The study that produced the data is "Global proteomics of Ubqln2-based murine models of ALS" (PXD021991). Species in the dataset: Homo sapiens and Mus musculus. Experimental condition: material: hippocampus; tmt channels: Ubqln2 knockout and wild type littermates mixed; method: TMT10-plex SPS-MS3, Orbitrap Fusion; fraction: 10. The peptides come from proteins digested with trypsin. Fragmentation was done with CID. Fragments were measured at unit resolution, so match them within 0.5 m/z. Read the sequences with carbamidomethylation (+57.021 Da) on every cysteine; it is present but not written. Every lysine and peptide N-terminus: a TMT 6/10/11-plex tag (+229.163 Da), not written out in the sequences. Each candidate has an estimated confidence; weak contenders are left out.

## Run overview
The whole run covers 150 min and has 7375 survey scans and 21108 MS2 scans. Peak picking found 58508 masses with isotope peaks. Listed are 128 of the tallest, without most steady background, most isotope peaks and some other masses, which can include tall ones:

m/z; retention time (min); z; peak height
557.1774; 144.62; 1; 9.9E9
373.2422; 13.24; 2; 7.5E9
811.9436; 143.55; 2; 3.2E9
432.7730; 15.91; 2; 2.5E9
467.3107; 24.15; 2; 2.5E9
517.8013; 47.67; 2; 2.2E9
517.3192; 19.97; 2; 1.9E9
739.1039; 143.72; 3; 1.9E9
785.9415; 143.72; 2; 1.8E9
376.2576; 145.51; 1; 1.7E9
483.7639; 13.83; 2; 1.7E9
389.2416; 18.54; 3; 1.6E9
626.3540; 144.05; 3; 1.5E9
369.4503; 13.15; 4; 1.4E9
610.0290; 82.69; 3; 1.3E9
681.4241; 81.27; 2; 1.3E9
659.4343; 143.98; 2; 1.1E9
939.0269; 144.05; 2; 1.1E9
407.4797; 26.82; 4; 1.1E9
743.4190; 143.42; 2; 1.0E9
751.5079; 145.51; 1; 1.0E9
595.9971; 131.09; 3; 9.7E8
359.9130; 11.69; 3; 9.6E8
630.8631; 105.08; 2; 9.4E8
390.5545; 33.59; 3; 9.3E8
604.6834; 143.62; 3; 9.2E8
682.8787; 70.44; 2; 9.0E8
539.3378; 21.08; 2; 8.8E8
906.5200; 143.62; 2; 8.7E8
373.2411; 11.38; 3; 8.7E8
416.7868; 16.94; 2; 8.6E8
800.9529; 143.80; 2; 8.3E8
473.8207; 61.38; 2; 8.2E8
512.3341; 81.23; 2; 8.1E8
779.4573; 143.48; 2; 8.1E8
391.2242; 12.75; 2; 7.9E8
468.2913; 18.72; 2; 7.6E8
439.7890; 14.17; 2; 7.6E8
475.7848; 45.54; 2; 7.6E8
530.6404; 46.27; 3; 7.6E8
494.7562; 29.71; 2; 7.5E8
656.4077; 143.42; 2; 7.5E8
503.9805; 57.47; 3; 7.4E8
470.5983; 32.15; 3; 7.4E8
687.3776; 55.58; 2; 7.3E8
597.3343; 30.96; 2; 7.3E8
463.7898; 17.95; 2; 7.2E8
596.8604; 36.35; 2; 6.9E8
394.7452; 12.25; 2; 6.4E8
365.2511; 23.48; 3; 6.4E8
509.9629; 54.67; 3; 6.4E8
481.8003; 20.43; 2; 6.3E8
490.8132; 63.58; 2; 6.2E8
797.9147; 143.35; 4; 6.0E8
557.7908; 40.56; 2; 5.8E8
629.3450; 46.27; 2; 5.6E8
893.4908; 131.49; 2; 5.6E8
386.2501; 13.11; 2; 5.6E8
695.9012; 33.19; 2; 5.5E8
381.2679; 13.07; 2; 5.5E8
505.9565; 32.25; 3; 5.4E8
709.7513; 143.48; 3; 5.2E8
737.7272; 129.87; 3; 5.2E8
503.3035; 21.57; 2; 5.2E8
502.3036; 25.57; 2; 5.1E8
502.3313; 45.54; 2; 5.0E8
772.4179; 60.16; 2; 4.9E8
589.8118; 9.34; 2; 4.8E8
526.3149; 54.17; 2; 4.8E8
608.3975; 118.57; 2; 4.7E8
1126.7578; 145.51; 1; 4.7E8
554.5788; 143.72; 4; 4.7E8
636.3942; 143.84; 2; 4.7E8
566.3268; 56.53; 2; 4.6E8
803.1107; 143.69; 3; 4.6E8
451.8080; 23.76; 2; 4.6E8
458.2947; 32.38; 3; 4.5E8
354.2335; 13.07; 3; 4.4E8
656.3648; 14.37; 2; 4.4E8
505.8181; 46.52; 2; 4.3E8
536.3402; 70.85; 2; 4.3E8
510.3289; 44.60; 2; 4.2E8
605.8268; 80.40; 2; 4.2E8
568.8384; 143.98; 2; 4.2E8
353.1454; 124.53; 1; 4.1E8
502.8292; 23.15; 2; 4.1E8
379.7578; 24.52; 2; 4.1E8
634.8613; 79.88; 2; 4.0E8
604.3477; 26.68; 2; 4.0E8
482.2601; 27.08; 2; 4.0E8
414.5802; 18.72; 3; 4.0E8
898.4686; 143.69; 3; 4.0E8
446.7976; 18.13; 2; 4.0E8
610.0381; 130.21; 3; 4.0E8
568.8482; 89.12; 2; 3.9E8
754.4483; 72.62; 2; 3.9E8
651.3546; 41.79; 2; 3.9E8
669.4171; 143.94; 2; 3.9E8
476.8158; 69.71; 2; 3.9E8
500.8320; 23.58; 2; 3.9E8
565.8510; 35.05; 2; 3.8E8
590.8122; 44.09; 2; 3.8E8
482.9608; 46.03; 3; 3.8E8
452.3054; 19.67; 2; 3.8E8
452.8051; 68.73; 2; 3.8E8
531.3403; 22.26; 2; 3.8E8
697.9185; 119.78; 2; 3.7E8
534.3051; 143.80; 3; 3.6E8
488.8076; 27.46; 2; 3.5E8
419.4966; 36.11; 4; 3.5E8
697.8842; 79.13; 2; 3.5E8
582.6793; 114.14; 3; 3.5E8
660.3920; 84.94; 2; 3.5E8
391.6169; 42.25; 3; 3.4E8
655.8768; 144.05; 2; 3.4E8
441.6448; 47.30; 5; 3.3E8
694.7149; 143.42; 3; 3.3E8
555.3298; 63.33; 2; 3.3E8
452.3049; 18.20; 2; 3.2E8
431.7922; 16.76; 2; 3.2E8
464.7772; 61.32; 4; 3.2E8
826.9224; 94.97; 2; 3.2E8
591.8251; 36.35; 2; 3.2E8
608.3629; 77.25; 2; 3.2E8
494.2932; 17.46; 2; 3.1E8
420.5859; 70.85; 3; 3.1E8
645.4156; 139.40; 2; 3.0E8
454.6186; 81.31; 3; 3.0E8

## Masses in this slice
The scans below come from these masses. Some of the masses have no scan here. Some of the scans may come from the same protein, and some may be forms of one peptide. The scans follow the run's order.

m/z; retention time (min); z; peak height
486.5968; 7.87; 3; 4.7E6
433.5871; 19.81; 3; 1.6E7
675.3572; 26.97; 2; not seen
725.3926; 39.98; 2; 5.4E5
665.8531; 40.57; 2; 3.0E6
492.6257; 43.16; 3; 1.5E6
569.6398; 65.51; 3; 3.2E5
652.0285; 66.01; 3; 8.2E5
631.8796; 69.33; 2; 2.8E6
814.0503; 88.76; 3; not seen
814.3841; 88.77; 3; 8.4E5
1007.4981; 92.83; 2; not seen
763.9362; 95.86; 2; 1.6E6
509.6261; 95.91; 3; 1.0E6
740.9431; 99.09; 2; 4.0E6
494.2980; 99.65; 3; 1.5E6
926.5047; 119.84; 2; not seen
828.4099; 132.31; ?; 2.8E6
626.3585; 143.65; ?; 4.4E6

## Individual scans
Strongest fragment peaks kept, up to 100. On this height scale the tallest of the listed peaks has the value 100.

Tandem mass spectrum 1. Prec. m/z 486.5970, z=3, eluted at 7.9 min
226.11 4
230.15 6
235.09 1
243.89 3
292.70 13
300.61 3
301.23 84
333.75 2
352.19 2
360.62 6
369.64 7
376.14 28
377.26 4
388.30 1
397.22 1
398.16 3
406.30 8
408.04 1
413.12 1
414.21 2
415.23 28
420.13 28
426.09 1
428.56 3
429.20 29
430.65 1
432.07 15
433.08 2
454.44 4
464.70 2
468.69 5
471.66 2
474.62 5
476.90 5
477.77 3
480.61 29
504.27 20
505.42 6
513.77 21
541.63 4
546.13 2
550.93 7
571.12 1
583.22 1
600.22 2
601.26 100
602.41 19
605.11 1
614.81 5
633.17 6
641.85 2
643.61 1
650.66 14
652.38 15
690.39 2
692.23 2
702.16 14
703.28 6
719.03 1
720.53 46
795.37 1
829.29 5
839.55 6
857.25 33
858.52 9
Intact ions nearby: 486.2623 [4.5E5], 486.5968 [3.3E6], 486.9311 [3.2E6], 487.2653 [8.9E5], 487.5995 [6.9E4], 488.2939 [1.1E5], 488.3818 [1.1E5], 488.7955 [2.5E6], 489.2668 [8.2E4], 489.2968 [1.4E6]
Potential peptides: {"SDNSSHPQK": 0.99}
Protein: Sphingosine 1-phosphate receptor 1 (S1pr1, O08530)
Marked peaks:
mz,ion
376.14,y1+
504.27,y2+
601.26,y3+
301.23,y3++
369.64,y4++
513.77,y7++
432.07,b2+
546.13,b3+
633.17,b4+
857.25,b6+
429.20,b6++
541.63,b8++
702.16,b5-H2O+
420.13,b6-H2O++
480.61,precursor-H2O+++
377.26,y1+ 13C
433.08,b2+ 13C
505.42,y2+ 13C
602.41,y3+ 13C
703.28,b5-H2O+ 13C

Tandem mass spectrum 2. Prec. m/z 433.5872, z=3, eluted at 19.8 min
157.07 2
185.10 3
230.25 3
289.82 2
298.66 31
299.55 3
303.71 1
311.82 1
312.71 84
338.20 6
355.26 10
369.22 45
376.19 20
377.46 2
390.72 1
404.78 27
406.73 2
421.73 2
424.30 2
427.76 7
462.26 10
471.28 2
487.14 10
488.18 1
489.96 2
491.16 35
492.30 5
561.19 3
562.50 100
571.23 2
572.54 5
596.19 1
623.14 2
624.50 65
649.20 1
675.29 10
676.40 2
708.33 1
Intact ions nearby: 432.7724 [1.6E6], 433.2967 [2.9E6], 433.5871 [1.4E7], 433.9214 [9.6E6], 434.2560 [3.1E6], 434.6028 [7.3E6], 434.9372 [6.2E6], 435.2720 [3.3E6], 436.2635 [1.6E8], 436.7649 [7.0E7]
Potential peptides: {"QEHIADK": 0.99}
Protein: Isoform 5 of BCL11 transcription factor A (Bcl11a, Q9QYE3-13) (or a close relative)
Marked peaks:
mz,ion
376.19,y1+
491.16,y2+
675.29,y4+
338.20,y4++
406.73,y5++
487.14,b2+
312.71,b3++
369.22,b4++
404.78,b5++
462.26,b6++
488.18,b2+ 13C
492.30,y2+ 13C
676.40,y4+ 13C

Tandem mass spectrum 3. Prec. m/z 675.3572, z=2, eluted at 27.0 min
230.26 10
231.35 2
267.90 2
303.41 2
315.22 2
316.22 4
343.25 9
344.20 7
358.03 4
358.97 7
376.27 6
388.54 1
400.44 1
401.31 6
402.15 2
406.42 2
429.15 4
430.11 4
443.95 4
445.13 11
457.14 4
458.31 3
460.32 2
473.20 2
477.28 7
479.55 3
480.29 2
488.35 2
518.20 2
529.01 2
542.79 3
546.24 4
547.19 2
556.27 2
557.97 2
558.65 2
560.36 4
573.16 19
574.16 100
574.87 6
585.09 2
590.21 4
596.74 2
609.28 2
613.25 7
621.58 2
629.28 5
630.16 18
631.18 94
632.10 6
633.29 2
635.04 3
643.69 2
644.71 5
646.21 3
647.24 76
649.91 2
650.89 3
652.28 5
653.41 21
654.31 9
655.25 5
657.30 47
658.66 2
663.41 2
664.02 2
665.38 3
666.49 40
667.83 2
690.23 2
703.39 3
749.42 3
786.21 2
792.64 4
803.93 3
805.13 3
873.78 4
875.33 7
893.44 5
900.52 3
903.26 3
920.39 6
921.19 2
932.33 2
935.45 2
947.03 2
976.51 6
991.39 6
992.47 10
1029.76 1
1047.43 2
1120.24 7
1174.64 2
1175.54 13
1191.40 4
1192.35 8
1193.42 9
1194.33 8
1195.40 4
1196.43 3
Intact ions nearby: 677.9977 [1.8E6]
Potential peptides: {"EACLTATAQR": 0.99}
Protein: DDB1- and CUL4-associated factor 5 (Dcaf5, Q80T85)
Marked peaks:
mz,ion
546.24,y5+
647.24,y6+
920.39,y8+
991.39,y9+
430.11,b2+
590.21,b3+
703.39,b4+
875.33,b6+
976.51,b7+
1047.43,b8+
1175.54,b9+
457.14,y4-H2O+
629.28,y6-H2O+
630.16,y6-NH3+
573.16,b3-NH3+
786.21,b5-H2O+
666.49,precursor-H2O++
921.19,y8+ 13C

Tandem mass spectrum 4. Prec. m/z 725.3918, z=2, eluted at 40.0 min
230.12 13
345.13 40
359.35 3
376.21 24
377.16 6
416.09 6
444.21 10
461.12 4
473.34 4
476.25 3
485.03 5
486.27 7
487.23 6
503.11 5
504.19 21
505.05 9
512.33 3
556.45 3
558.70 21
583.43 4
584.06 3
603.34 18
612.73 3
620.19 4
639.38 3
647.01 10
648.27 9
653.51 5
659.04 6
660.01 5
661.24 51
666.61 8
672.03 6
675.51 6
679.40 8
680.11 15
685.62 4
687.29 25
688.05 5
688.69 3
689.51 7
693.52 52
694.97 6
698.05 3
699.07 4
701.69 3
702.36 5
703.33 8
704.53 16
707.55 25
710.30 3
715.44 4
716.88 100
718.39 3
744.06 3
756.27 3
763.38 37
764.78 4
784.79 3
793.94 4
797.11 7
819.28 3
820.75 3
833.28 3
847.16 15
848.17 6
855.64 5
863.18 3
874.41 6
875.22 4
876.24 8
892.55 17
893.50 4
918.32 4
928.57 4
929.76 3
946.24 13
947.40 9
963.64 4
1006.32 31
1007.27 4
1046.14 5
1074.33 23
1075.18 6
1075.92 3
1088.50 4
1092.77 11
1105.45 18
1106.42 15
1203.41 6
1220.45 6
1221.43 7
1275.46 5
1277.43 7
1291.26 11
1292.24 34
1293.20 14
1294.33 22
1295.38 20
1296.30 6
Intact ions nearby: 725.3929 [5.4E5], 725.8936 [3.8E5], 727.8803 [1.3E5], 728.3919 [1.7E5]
Potential peptides: {"DVNECVQK": 0.99}
Protein: Growth arrest-specific protein 6 (Gas6, Q61592)
Marked peaks:
mz,ion
376.21,y1+
504.19,y2+
603.34,y3+
763.38,y4+
892.55,y5+
1006.32,y6+
1105.45,y7+
345.13,b1+
444.21,b2+
687.29,b4+
847.16,b5+
946.24,b6+
1074.33,b7+
486.27,y2-H2O+
874.41,y5-H2O+
1088.50,y7-NH3+
377.16,y1+ 13C
505.05,y2+ 13C
848.17,b5+ 13C
893.50,y5+ 13C
947.40,b6+ 13C
1007.27,y6+ 13C
1075.18,b7+ 13C
1106.42,y7+ 13C

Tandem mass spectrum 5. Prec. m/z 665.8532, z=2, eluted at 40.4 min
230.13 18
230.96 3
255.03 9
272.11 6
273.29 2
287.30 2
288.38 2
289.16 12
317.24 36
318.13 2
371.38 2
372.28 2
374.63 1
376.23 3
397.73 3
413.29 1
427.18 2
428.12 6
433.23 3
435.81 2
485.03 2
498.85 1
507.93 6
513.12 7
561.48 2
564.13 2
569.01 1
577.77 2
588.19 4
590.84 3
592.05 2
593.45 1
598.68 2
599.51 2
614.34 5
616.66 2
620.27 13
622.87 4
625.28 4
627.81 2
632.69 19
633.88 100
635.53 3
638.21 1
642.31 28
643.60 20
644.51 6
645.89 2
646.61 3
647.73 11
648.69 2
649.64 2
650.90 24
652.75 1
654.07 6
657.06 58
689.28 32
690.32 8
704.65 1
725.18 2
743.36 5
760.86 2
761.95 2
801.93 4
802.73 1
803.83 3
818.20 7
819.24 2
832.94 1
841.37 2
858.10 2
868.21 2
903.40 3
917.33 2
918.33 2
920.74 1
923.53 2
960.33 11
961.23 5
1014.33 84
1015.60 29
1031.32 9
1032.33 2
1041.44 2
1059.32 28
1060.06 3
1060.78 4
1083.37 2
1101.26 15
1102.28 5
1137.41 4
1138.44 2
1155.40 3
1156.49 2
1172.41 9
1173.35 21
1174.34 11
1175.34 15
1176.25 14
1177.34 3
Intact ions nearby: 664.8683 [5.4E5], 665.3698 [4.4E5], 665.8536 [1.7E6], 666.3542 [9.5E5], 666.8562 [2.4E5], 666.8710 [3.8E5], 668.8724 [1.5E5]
Potential peptides: {"SPVETCGVPR": 0.99}
Protein: GRB2-associated-binding protein 1 (Gab1, Q9QYY0)
Marked peaks:
mz,ion
272.11,y2+
428.12,y4+
588.19,y5+
689.28,y6+
818.20,y7+
917.33,y8+
1014.33,y9+
317.24,b1+
513.12,b3+
642.31,b4+
743.36,b5+
903.40,b6+
960.33,b7+
1059.32,b8+
255.03,y2-NH3+
725.18,b5-H2O+
289.16,a1+
614.34,a4+
657.06,precursor-H2O++
690.32,y6+ 13C
819.24,y7+ 13C
918.33,y8+ 13C
961.23,b7+ 13C

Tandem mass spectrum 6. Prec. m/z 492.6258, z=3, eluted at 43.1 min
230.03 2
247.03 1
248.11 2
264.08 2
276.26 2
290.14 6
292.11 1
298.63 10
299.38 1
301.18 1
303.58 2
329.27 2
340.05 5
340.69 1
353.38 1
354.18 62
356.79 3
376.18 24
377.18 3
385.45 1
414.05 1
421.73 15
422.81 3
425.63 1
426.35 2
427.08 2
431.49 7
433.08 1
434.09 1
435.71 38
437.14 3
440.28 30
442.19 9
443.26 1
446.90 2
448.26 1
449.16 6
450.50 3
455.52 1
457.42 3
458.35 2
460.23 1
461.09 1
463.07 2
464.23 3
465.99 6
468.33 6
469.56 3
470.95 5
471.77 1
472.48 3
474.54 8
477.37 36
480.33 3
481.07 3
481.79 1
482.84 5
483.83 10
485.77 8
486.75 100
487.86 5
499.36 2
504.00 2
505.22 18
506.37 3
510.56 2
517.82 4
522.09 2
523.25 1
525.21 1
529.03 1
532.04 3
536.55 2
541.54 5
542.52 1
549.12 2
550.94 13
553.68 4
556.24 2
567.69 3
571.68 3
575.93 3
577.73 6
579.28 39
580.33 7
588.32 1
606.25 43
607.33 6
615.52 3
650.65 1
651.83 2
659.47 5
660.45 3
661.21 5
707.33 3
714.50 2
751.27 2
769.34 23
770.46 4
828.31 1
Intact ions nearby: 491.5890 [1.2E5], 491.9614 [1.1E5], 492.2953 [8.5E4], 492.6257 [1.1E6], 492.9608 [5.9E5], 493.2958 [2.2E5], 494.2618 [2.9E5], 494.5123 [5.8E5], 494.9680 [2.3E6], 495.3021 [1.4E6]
Potential peptides: {"VIHQYTEK": 0.99}
Protein: Cytochrome P450 4X1 (Cyp4x1, Q6A152)
Marked peaks:
mz,ion
376.18,y1+
505.22,y2+
606.25,y3+
769.34,y4+
449.16,y5++
517.82,y6++
442.19,b2+
579.28,b3+
707.33,b4+
354.18,b4++
435.71,b5++
550.94,b7++
440.28,y5-H2O++
477.37,b6-H2O++
377.18,y1+ 13C
443.26,b2+ 13C
506.37,y2+ 13C
580.33,b3+ 13C
607.33,y3+ 13C
770.46,y4+ 13C

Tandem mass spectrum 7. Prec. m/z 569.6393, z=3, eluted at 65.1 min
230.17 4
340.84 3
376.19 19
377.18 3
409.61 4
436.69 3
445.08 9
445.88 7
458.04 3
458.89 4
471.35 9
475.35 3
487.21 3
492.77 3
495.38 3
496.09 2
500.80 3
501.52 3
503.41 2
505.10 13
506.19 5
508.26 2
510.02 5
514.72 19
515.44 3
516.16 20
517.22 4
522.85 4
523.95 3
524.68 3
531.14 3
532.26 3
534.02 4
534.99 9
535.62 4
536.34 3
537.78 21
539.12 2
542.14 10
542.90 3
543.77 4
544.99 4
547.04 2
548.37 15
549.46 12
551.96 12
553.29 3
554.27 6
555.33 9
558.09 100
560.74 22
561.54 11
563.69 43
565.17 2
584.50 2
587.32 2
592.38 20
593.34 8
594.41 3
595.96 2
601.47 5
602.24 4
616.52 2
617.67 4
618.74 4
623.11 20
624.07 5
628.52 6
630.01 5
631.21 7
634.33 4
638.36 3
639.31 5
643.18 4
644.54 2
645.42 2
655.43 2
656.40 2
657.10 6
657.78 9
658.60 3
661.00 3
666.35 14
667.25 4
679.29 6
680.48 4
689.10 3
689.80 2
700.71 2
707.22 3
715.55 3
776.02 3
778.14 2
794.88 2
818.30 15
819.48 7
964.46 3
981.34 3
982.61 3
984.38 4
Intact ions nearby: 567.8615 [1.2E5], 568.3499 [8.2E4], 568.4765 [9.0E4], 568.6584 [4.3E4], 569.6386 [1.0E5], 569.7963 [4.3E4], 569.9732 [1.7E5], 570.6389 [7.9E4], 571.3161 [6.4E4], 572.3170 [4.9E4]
Potential peptides: {"MEAQEPLSSEK": 0.99}
Protein: Isoform 5 of BCL11 transcription factor A (Bcl11a, Q9QYE3-13) (or a close relative)
Marked peaks:
mz,ion
376.19,y1+
505.10,y2+
592.38,y3+
679.29,y4+
445.08,y6++
818.30,b5+
514.72,b7++
558.09,b8++
666.35,b10++
563.69,precursor-H2O+++
377.18,y1+ 13C
506.19,y2+ 13C
593.34,y3+ 13C
819.48,b5+ 13C

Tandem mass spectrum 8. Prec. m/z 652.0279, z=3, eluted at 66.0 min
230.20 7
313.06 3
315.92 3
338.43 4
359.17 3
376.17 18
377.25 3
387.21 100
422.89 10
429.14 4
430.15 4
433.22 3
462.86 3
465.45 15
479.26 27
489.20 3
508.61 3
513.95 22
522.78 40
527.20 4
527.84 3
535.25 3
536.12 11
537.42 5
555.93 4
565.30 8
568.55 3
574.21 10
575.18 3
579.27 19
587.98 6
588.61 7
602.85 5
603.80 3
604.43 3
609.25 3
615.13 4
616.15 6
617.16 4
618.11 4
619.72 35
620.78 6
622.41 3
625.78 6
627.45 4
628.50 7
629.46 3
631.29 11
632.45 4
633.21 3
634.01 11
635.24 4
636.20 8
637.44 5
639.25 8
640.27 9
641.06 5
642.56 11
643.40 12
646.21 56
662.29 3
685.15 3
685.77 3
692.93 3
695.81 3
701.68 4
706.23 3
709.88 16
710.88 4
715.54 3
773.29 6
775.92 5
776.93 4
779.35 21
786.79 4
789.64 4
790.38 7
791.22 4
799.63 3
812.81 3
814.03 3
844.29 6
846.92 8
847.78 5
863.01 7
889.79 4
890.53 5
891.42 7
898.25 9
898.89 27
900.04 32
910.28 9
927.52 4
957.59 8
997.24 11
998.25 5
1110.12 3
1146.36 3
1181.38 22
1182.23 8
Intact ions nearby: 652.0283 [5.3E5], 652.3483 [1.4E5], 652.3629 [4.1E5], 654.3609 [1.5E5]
Potential peptides: {"KADALSMENCK": 0.99}
Protein: DnaJ homolog subfamily B member 14 (Dnajb14, Q149L6)
Marked peaks:
mz,ion
376.17,y1+
536.12,y2+
779.35,y4+
910.28,y5+
997.24,y6+
1181.38,y8+
773.29,b3+
387.21,b3++
844.29,b4+
422.89,b4++
957.59,b5+
479.26,b5++
522.78,b6++
709.88,b9++
513.95,b6-H2O++
579.27,b7-H2O++
640.27,b2-H2O+ or y9-NH3++
646.21,precursor-H2O+++
377.25,y1+ 13C
998.25,y6+ 13C
1182.23,y8+ 13C

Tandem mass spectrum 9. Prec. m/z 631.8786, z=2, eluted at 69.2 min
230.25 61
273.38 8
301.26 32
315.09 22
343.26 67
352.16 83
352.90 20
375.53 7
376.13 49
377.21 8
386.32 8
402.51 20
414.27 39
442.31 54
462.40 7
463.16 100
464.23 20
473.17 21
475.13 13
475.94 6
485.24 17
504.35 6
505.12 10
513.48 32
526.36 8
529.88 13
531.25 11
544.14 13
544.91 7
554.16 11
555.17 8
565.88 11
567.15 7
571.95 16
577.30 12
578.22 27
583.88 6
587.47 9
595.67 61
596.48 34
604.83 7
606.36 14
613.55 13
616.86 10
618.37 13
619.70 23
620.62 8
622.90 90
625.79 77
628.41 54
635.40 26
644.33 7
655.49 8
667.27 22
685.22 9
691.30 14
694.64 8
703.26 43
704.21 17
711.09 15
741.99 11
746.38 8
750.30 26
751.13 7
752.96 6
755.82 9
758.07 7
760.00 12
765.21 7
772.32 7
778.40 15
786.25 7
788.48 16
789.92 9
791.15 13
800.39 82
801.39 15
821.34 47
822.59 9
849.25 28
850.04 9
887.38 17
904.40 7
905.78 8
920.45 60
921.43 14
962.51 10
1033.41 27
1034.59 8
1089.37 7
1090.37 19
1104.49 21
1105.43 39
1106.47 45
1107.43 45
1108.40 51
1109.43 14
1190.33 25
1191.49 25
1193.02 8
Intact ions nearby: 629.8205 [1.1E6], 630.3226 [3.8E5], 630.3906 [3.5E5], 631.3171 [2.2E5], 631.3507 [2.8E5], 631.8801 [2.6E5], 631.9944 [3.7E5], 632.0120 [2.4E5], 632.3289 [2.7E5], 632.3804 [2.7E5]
Potential peptides: {"LVADCVK": 0.98}
Protein: RAF proto-oncogene serine/threonine-protein kinase (Raf1, Q99N57)
Marked peaks:
mz,ion
635.40,y3+
750.30,y4+
821.34,y5+
920.45,y6+
343.26,b1+
442.31,b2+
513.48,b3+
628.41,b4+
788.48,b5+
887.38,b6+
618.37,y3-NH3+
414.27,a2+
376.13,y1+ or y4++
622.90,precursor-H2O++
751.13,y4+ 13C
921.43,y6+ 13C

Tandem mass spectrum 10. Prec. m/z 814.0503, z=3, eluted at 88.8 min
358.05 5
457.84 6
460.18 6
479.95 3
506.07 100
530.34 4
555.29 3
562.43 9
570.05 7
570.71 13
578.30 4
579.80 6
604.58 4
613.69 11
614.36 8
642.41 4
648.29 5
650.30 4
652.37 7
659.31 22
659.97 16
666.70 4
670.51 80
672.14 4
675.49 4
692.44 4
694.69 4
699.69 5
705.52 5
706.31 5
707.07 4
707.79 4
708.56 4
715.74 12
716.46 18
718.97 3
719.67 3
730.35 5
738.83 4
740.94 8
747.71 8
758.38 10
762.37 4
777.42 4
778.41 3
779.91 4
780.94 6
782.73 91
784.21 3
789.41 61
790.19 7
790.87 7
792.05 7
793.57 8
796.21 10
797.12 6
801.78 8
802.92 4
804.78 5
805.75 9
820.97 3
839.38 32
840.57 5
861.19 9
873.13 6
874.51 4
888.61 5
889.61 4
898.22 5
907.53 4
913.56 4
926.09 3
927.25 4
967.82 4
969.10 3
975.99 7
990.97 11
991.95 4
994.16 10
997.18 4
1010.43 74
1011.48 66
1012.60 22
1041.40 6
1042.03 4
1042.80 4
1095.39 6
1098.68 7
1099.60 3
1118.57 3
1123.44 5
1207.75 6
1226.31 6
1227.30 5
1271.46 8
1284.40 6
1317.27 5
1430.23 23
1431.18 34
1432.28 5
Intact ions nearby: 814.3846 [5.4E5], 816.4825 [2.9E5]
Potential peptides: {"TASDTDSSYCIPPPAGMTPSR": 0.99}
Protein: GRB2-associated-binding protein 1 (Gab1, Q9QYY0)
Marked peaks:
mz,ion
460.18,y4+
1010.43,y10+
506.07,y10++
1123.44,y11+
562.43,y11++
994.16,b8+
1317.27,b10+
659.31,b10++
1430.23,b11+
715.74,b11++
861.19,b14++
990.97,b17++
758.38,y14-H2O++

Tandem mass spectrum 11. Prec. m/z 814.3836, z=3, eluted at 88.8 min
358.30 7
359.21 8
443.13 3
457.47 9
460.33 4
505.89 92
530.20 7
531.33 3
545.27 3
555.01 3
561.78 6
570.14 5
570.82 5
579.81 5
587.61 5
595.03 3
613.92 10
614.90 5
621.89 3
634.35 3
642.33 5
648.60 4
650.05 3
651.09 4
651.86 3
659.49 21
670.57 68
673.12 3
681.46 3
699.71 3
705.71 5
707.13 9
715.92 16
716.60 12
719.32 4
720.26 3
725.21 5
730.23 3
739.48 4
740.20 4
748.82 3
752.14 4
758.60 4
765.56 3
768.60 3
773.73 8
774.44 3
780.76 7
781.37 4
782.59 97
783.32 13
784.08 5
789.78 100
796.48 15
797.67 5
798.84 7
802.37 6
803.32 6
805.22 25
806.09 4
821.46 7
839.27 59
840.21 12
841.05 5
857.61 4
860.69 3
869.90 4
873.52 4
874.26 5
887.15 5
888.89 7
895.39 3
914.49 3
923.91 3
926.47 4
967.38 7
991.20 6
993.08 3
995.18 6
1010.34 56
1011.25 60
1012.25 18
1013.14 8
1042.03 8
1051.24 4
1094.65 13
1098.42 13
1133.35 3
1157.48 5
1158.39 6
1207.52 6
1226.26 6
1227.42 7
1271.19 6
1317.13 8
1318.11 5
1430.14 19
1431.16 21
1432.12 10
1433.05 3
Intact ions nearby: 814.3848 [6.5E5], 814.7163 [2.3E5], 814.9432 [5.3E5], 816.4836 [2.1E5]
Potential peptides: {"TASDTDSSYCIPPPAGMTPSR selected as M+1": 0.80}
Protein: GRB2-associated-binding protein 1 (Gab1, Q9QYY0), if the peptide is right
Marked peaks:
mz,ion
457.47,y9++
1010.34,y10+
505.89,y10++
1317.13,b10+
659.49,b10++
1430.14,b11+
715.92,b11++
707.13,b11-H2O++ or b11-NH3++
1318.11,b10+ 13C
1431.16,b11+ 13C

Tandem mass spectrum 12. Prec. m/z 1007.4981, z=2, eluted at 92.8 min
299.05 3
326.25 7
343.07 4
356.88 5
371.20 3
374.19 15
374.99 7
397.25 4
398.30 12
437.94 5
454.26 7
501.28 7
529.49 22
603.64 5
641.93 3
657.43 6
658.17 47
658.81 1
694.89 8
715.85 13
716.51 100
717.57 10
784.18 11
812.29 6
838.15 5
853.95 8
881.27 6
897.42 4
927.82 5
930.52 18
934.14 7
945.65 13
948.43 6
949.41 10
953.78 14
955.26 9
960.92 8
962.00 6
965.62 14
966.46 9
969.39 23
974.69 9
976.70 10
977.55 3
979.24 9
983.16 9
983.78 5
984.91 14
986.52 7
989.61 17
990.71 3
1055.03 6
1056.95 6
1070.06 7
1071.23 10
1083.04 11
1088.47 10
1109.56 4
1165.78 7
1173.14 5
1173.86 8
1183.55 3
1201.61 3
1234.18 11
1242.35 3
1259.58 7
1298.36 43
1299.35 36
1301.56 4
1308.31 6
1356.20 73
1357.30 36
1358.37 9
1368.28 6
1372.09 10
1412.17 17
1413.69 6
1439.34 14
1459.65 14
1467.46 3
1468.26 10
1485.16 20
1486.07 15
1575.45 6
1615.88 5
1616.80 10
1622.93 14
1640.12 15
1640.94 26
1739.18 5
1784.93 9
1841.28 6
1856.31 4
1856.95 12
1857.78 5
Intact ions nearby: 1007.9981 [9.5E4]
Potential peptides: {"PAMEPGNGSLDLGGDAAGR": 0.99}
Protein: Heterogeneous nuclear ribonucleoprotein U (Hnrnpu, Q8VEK3)
Marked peaks:
mz,ion
374.19,y4+
716.51,y8+
1088.47,y12+
1259.58,y14+
1616.80,y17+
398.30,b2+
529.49,b3+
658.17,b4+
1183.55,b10+
1298.36,b11+
1640.94,b15+
965.62,b8-H2O+
1165.78,b10-H2O+
1622.93,b15-H2O+
501.28,a3+
717.57,y8+ 13C
1299.35,b11+ 13C

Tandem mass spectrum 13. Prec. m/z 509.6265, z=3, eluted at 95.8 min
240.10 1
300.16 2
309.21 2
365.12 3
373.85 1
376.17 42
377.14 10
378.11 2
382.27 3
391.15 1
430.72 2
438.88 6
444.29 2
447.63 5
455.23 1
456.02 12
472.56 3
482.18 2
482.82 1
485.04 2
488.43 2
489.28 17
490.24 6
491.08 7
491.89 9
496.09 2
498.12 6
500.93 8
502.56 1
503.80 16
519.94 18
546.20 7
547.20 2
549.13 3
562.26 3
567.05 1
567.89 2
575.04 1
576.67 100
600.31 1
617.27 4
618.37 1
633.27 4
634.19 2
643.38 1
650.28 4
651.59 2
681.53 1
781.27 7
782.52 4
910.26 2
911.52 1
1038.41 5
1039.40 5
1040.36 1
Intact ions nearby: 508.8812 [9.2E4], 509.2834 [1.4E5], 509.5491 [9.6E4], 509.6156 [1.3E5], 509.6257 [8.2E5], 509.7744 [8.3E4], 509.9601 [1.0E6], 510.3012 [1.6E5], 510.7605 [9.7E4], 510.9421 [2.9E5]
Potential peptides: {"YGVTMEQIK": 0.99}
Protein: LysM and putative peptidoglycan-binding domain-containing protein 2 (Lysmd2, Q9D7V2) (or a close relative)
Marked peaks:
mz,ion
376.17,y1+
489.28,y2+
617.27,y3+
309.21,y3++
549.13,b3+
650.28,b4+
781.27,b5+
456.02,b6++
1038.41,b7+
519.94,b7++
576.67,b8++
382.27,b5-H2O++
503.80,precursor-H2O+++
377.14,y1+ 13C
490.24,y2+ 13C
618.37,y3+ 13C

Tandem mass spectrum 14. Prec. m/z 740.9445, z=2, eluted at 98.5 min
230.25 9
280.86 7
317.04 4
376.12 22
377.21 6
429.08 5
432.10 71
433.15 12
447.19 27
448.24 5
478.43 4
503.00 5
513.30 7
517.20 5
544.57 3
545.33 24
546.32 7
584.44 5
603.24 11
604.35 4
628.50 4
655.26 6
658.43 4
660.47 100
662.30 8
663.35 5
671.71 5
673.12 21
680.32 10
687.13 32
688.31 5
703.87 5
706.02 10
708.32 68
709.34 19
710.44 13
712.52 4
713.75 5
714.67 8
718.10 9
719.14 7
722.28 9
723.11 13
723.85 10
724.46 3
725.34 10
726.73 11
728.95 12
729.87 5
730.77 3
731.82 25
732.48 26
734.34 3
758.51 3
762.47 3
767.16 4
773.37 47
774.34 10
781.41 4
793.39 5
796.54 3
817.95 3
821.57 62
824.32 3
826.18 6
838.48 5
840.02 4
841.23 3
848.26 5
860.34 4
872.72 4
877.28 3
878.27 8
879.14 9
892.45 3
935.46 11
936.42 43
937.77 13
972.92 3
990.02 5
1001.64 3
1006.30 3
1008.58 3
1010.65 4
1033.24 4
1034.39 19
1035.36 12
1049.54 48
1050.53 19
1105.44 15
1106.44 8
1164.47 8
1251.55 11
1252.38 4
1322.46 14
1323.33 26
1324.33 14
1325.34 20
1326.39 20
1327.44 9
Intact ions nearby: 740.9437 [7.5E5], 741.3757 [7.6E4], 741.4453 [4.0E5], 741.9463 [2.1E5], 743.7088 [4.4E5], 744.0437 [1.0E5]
Potential peptides: {"SDLYIGGVAK": 0.99}
Protein: Neurexin-1 (Nrxn1, Q9CS84)
Marked peaks:
mz,ion
376.12,y1+
447.19,y2+
603.24,y4+
660.47,y5+
773.37,y6+
936.42,y7+
1049.54,y8+
1164.47,y9+
317.04,b1+
432.10,b2+
545.33,b3+
708.32,b4+
878.27,b6+
935.46,b7+
1034.39,b8+
1105.44,b9+
860.34,b6-H2O+
517.20,a3+
680.32,a4+
793.39,a5+
731.82,precursor-H2O++
377.21,y1+ 13C
433.15,b2+ 13C
448.24,y2+ 13C
604.35,y4+ 13C
709.34,b4+ 13C
774.34,y6+ 13C
1035.36,b8+ 13C
1050.53,y8+ 13C
1106.44,b9+ 13C

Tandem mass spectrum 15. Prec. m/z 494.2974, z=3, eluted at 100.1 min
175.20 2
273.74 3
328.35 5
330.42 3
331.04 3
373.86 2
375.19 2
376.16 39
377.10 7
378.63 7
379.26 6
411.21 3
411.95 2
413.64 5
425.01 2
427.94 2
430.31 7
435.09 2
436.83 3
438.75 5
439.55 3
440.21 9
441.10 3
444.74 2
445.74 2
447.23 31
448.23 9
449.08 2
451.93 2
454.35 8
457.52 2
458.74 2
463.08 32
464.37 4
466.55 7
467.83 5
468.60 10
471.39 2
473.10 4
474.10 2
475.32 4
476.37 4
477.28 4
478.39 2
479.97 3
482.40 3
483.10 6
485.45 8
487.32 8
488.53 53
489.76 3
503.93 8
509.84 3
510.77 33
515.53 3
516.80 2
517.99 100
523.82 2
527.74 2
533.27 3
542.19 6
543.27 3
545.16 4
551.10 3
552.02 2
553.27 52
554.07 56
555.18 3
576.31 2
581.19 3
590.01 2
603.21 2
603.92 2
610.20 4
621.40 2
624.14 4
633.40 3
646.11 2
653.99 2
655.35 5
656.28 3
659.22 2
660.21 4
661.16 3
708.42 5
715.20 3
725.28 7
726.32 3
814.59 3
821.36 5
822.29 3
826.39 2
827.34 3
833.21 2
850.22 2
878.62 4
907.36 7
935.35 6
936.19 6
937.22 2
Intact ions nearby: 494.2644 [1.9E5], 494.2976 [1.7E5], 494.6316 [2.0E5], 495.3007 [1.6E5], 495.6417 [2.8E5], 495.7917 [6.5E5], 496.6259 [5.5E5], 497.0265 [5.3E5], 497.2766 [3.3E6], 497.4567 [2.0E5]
The same neutral mass as scan 14, in a different charge state, but 2 min later. The peaks in common include scan 14's b3+, b4+, b7+, y1+ and y2+.
Potential peptides: {"SDLYIGGVAK": 0.99}
Protein: Neurexin-1 (Nrxn1, Q9CS84)
Marked peaks:
mz,ion
376.16,y1+
447.23,y2+
545.16,b3+
708.42,b4+
821.36,b5+
440.21,b6++
935.35,b7+
517.99,b8++
553.27,b9++
468.60,y7++ or b7++
488.53,precursor-H2O+++
377.10,y1+ 13C
448.23,y2+ 13C
822.29,b5+ 13C

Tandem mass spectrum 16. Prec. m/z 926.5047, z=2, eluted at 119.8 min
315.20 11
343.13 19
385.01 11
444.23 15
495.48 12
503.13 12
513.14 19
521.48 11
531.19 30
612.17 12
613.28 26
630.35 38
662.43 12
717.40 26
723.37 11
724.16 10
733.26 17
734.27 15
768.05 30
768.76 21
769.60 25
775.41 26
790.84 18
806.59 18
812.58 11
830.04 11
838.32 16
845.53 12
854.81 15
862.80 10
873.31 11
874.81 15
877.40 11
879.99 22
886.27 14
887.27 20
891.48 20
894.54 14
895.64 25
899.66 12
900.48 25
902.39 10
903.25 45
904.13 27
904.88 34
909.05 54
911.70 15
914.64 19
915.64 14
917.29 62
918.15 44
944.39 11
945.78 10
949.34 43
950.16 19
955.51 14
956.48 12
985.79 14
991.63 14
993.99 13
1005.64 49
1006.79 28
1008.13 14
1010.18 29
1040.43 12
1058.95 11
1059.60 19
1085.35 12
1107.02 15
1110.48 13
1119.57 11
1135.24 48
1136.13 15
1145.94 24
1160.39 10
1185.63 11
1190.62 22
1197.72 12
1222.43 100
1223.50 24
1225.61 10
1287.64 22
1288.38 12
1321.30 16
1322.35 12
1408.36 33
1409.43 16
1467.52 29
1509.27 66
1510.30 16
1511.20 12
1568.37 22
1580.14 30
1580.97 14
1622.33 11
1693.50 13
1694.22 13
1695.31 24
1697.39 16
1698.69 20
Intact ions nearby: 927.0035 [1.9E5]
Potential peptides: {"LTSVSGESSLYNLPR": 0.99}
Protein: GRB2-associated-binding protein 1 (Gab1, Q9QYY0)
Marked peaks:
mz,ion
385.01,y3+
775.41,y6+
949.34,y8+
1135.24,y10+
1222.43,y11+
1408.36,y13+
1509.27,y14+
343.13,b1+
444.23,b2+
531.19,b3+
630.35,b4+
717.40,b5+
903.25,b7+
1190.62,b10+
1467.52,b12+
513.14,b3-H2O+
612.17,b4-H2O+
315.20,a1+
503.13,a3+
917.29,precursor-H2O++
904.13,b7+ 13C
950.16,y8+ 13C
1136.13,y10+ 13C
1223.50,y11+ 13C
1409.43,y13+ 13C
1510.30,y14+ 13C

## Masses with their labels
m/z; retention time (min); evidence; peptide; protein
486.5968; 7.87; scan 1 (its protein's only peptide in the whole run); SDNSSHPQK; S1pr1 (rests on one peptide)
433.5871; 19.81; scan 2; QEHIADK; Bcl11a (or a close relative)
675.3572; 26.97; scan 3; EACLTATAQR; Dcaf5
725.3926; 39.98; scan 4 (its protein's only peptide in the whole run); DVNECVQK; Gas6 (rests on one peptide)
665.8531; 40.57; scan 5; SPVETCGVPR; Gab1
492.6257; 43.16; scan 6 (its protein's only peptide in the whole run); VIHQYTEK; Cyp4x1 (rests on one peptide)
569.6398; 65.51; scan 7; MEAQEPLSSEK; Bcl11a (or a close relative)
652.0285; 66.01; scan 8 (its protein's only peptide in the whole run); KADALSMENCK; Dnajb14 (rests on one peptide)
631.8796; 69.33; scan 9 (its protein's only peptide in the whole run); LVADCVK; Raf1 (rests on one peptide)
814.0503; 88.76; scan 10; TASDTDSSYCIPPPAGMTPSR; Gab1
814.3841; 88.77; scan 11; TASDTDSSYCIPPPAGMTPSR selected as M+1 (uncertain); Gab1, if the peptide is right
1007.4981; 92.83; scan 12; PAMEPGNGSLDLGGDAAGR; Hnrnpu
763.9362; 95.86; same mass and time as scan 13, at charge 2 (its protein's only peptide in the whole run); YGVTMEQIK; Lysmd2 (or a close relative) (rests on one peptide)
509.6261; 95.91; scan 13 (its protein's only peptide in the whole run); YGVTMEQIK; Lysmd2 (or a close relative) (rests on one peptide)
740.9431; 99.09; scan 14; SDLYIGGVAK; Nrxn1
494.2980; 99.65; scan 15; SDLYIGGVAK; Nrxn1
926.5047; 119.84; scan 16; LTSVSGESSLYNLPR; Gab1
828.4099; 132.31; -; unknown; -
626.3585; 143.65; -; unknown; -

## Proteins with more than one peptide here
- Scans 2 and 7: 2 peptides of Isoform 5 of BCL11 transcription factor A (Bcl11a, Q9QYE3-13). These scans cover residues 124-130 and 232-242 of its 243 residues. Each could also come from a close relative.
- Scans 5, 10 and 16: 3 peptides of GRB2-associated-binding protein 1 (Gab1, Q9QYY0). These scans cover residues 249-263 and 355-385 of its 695 residues. Scan 11 may belong here too.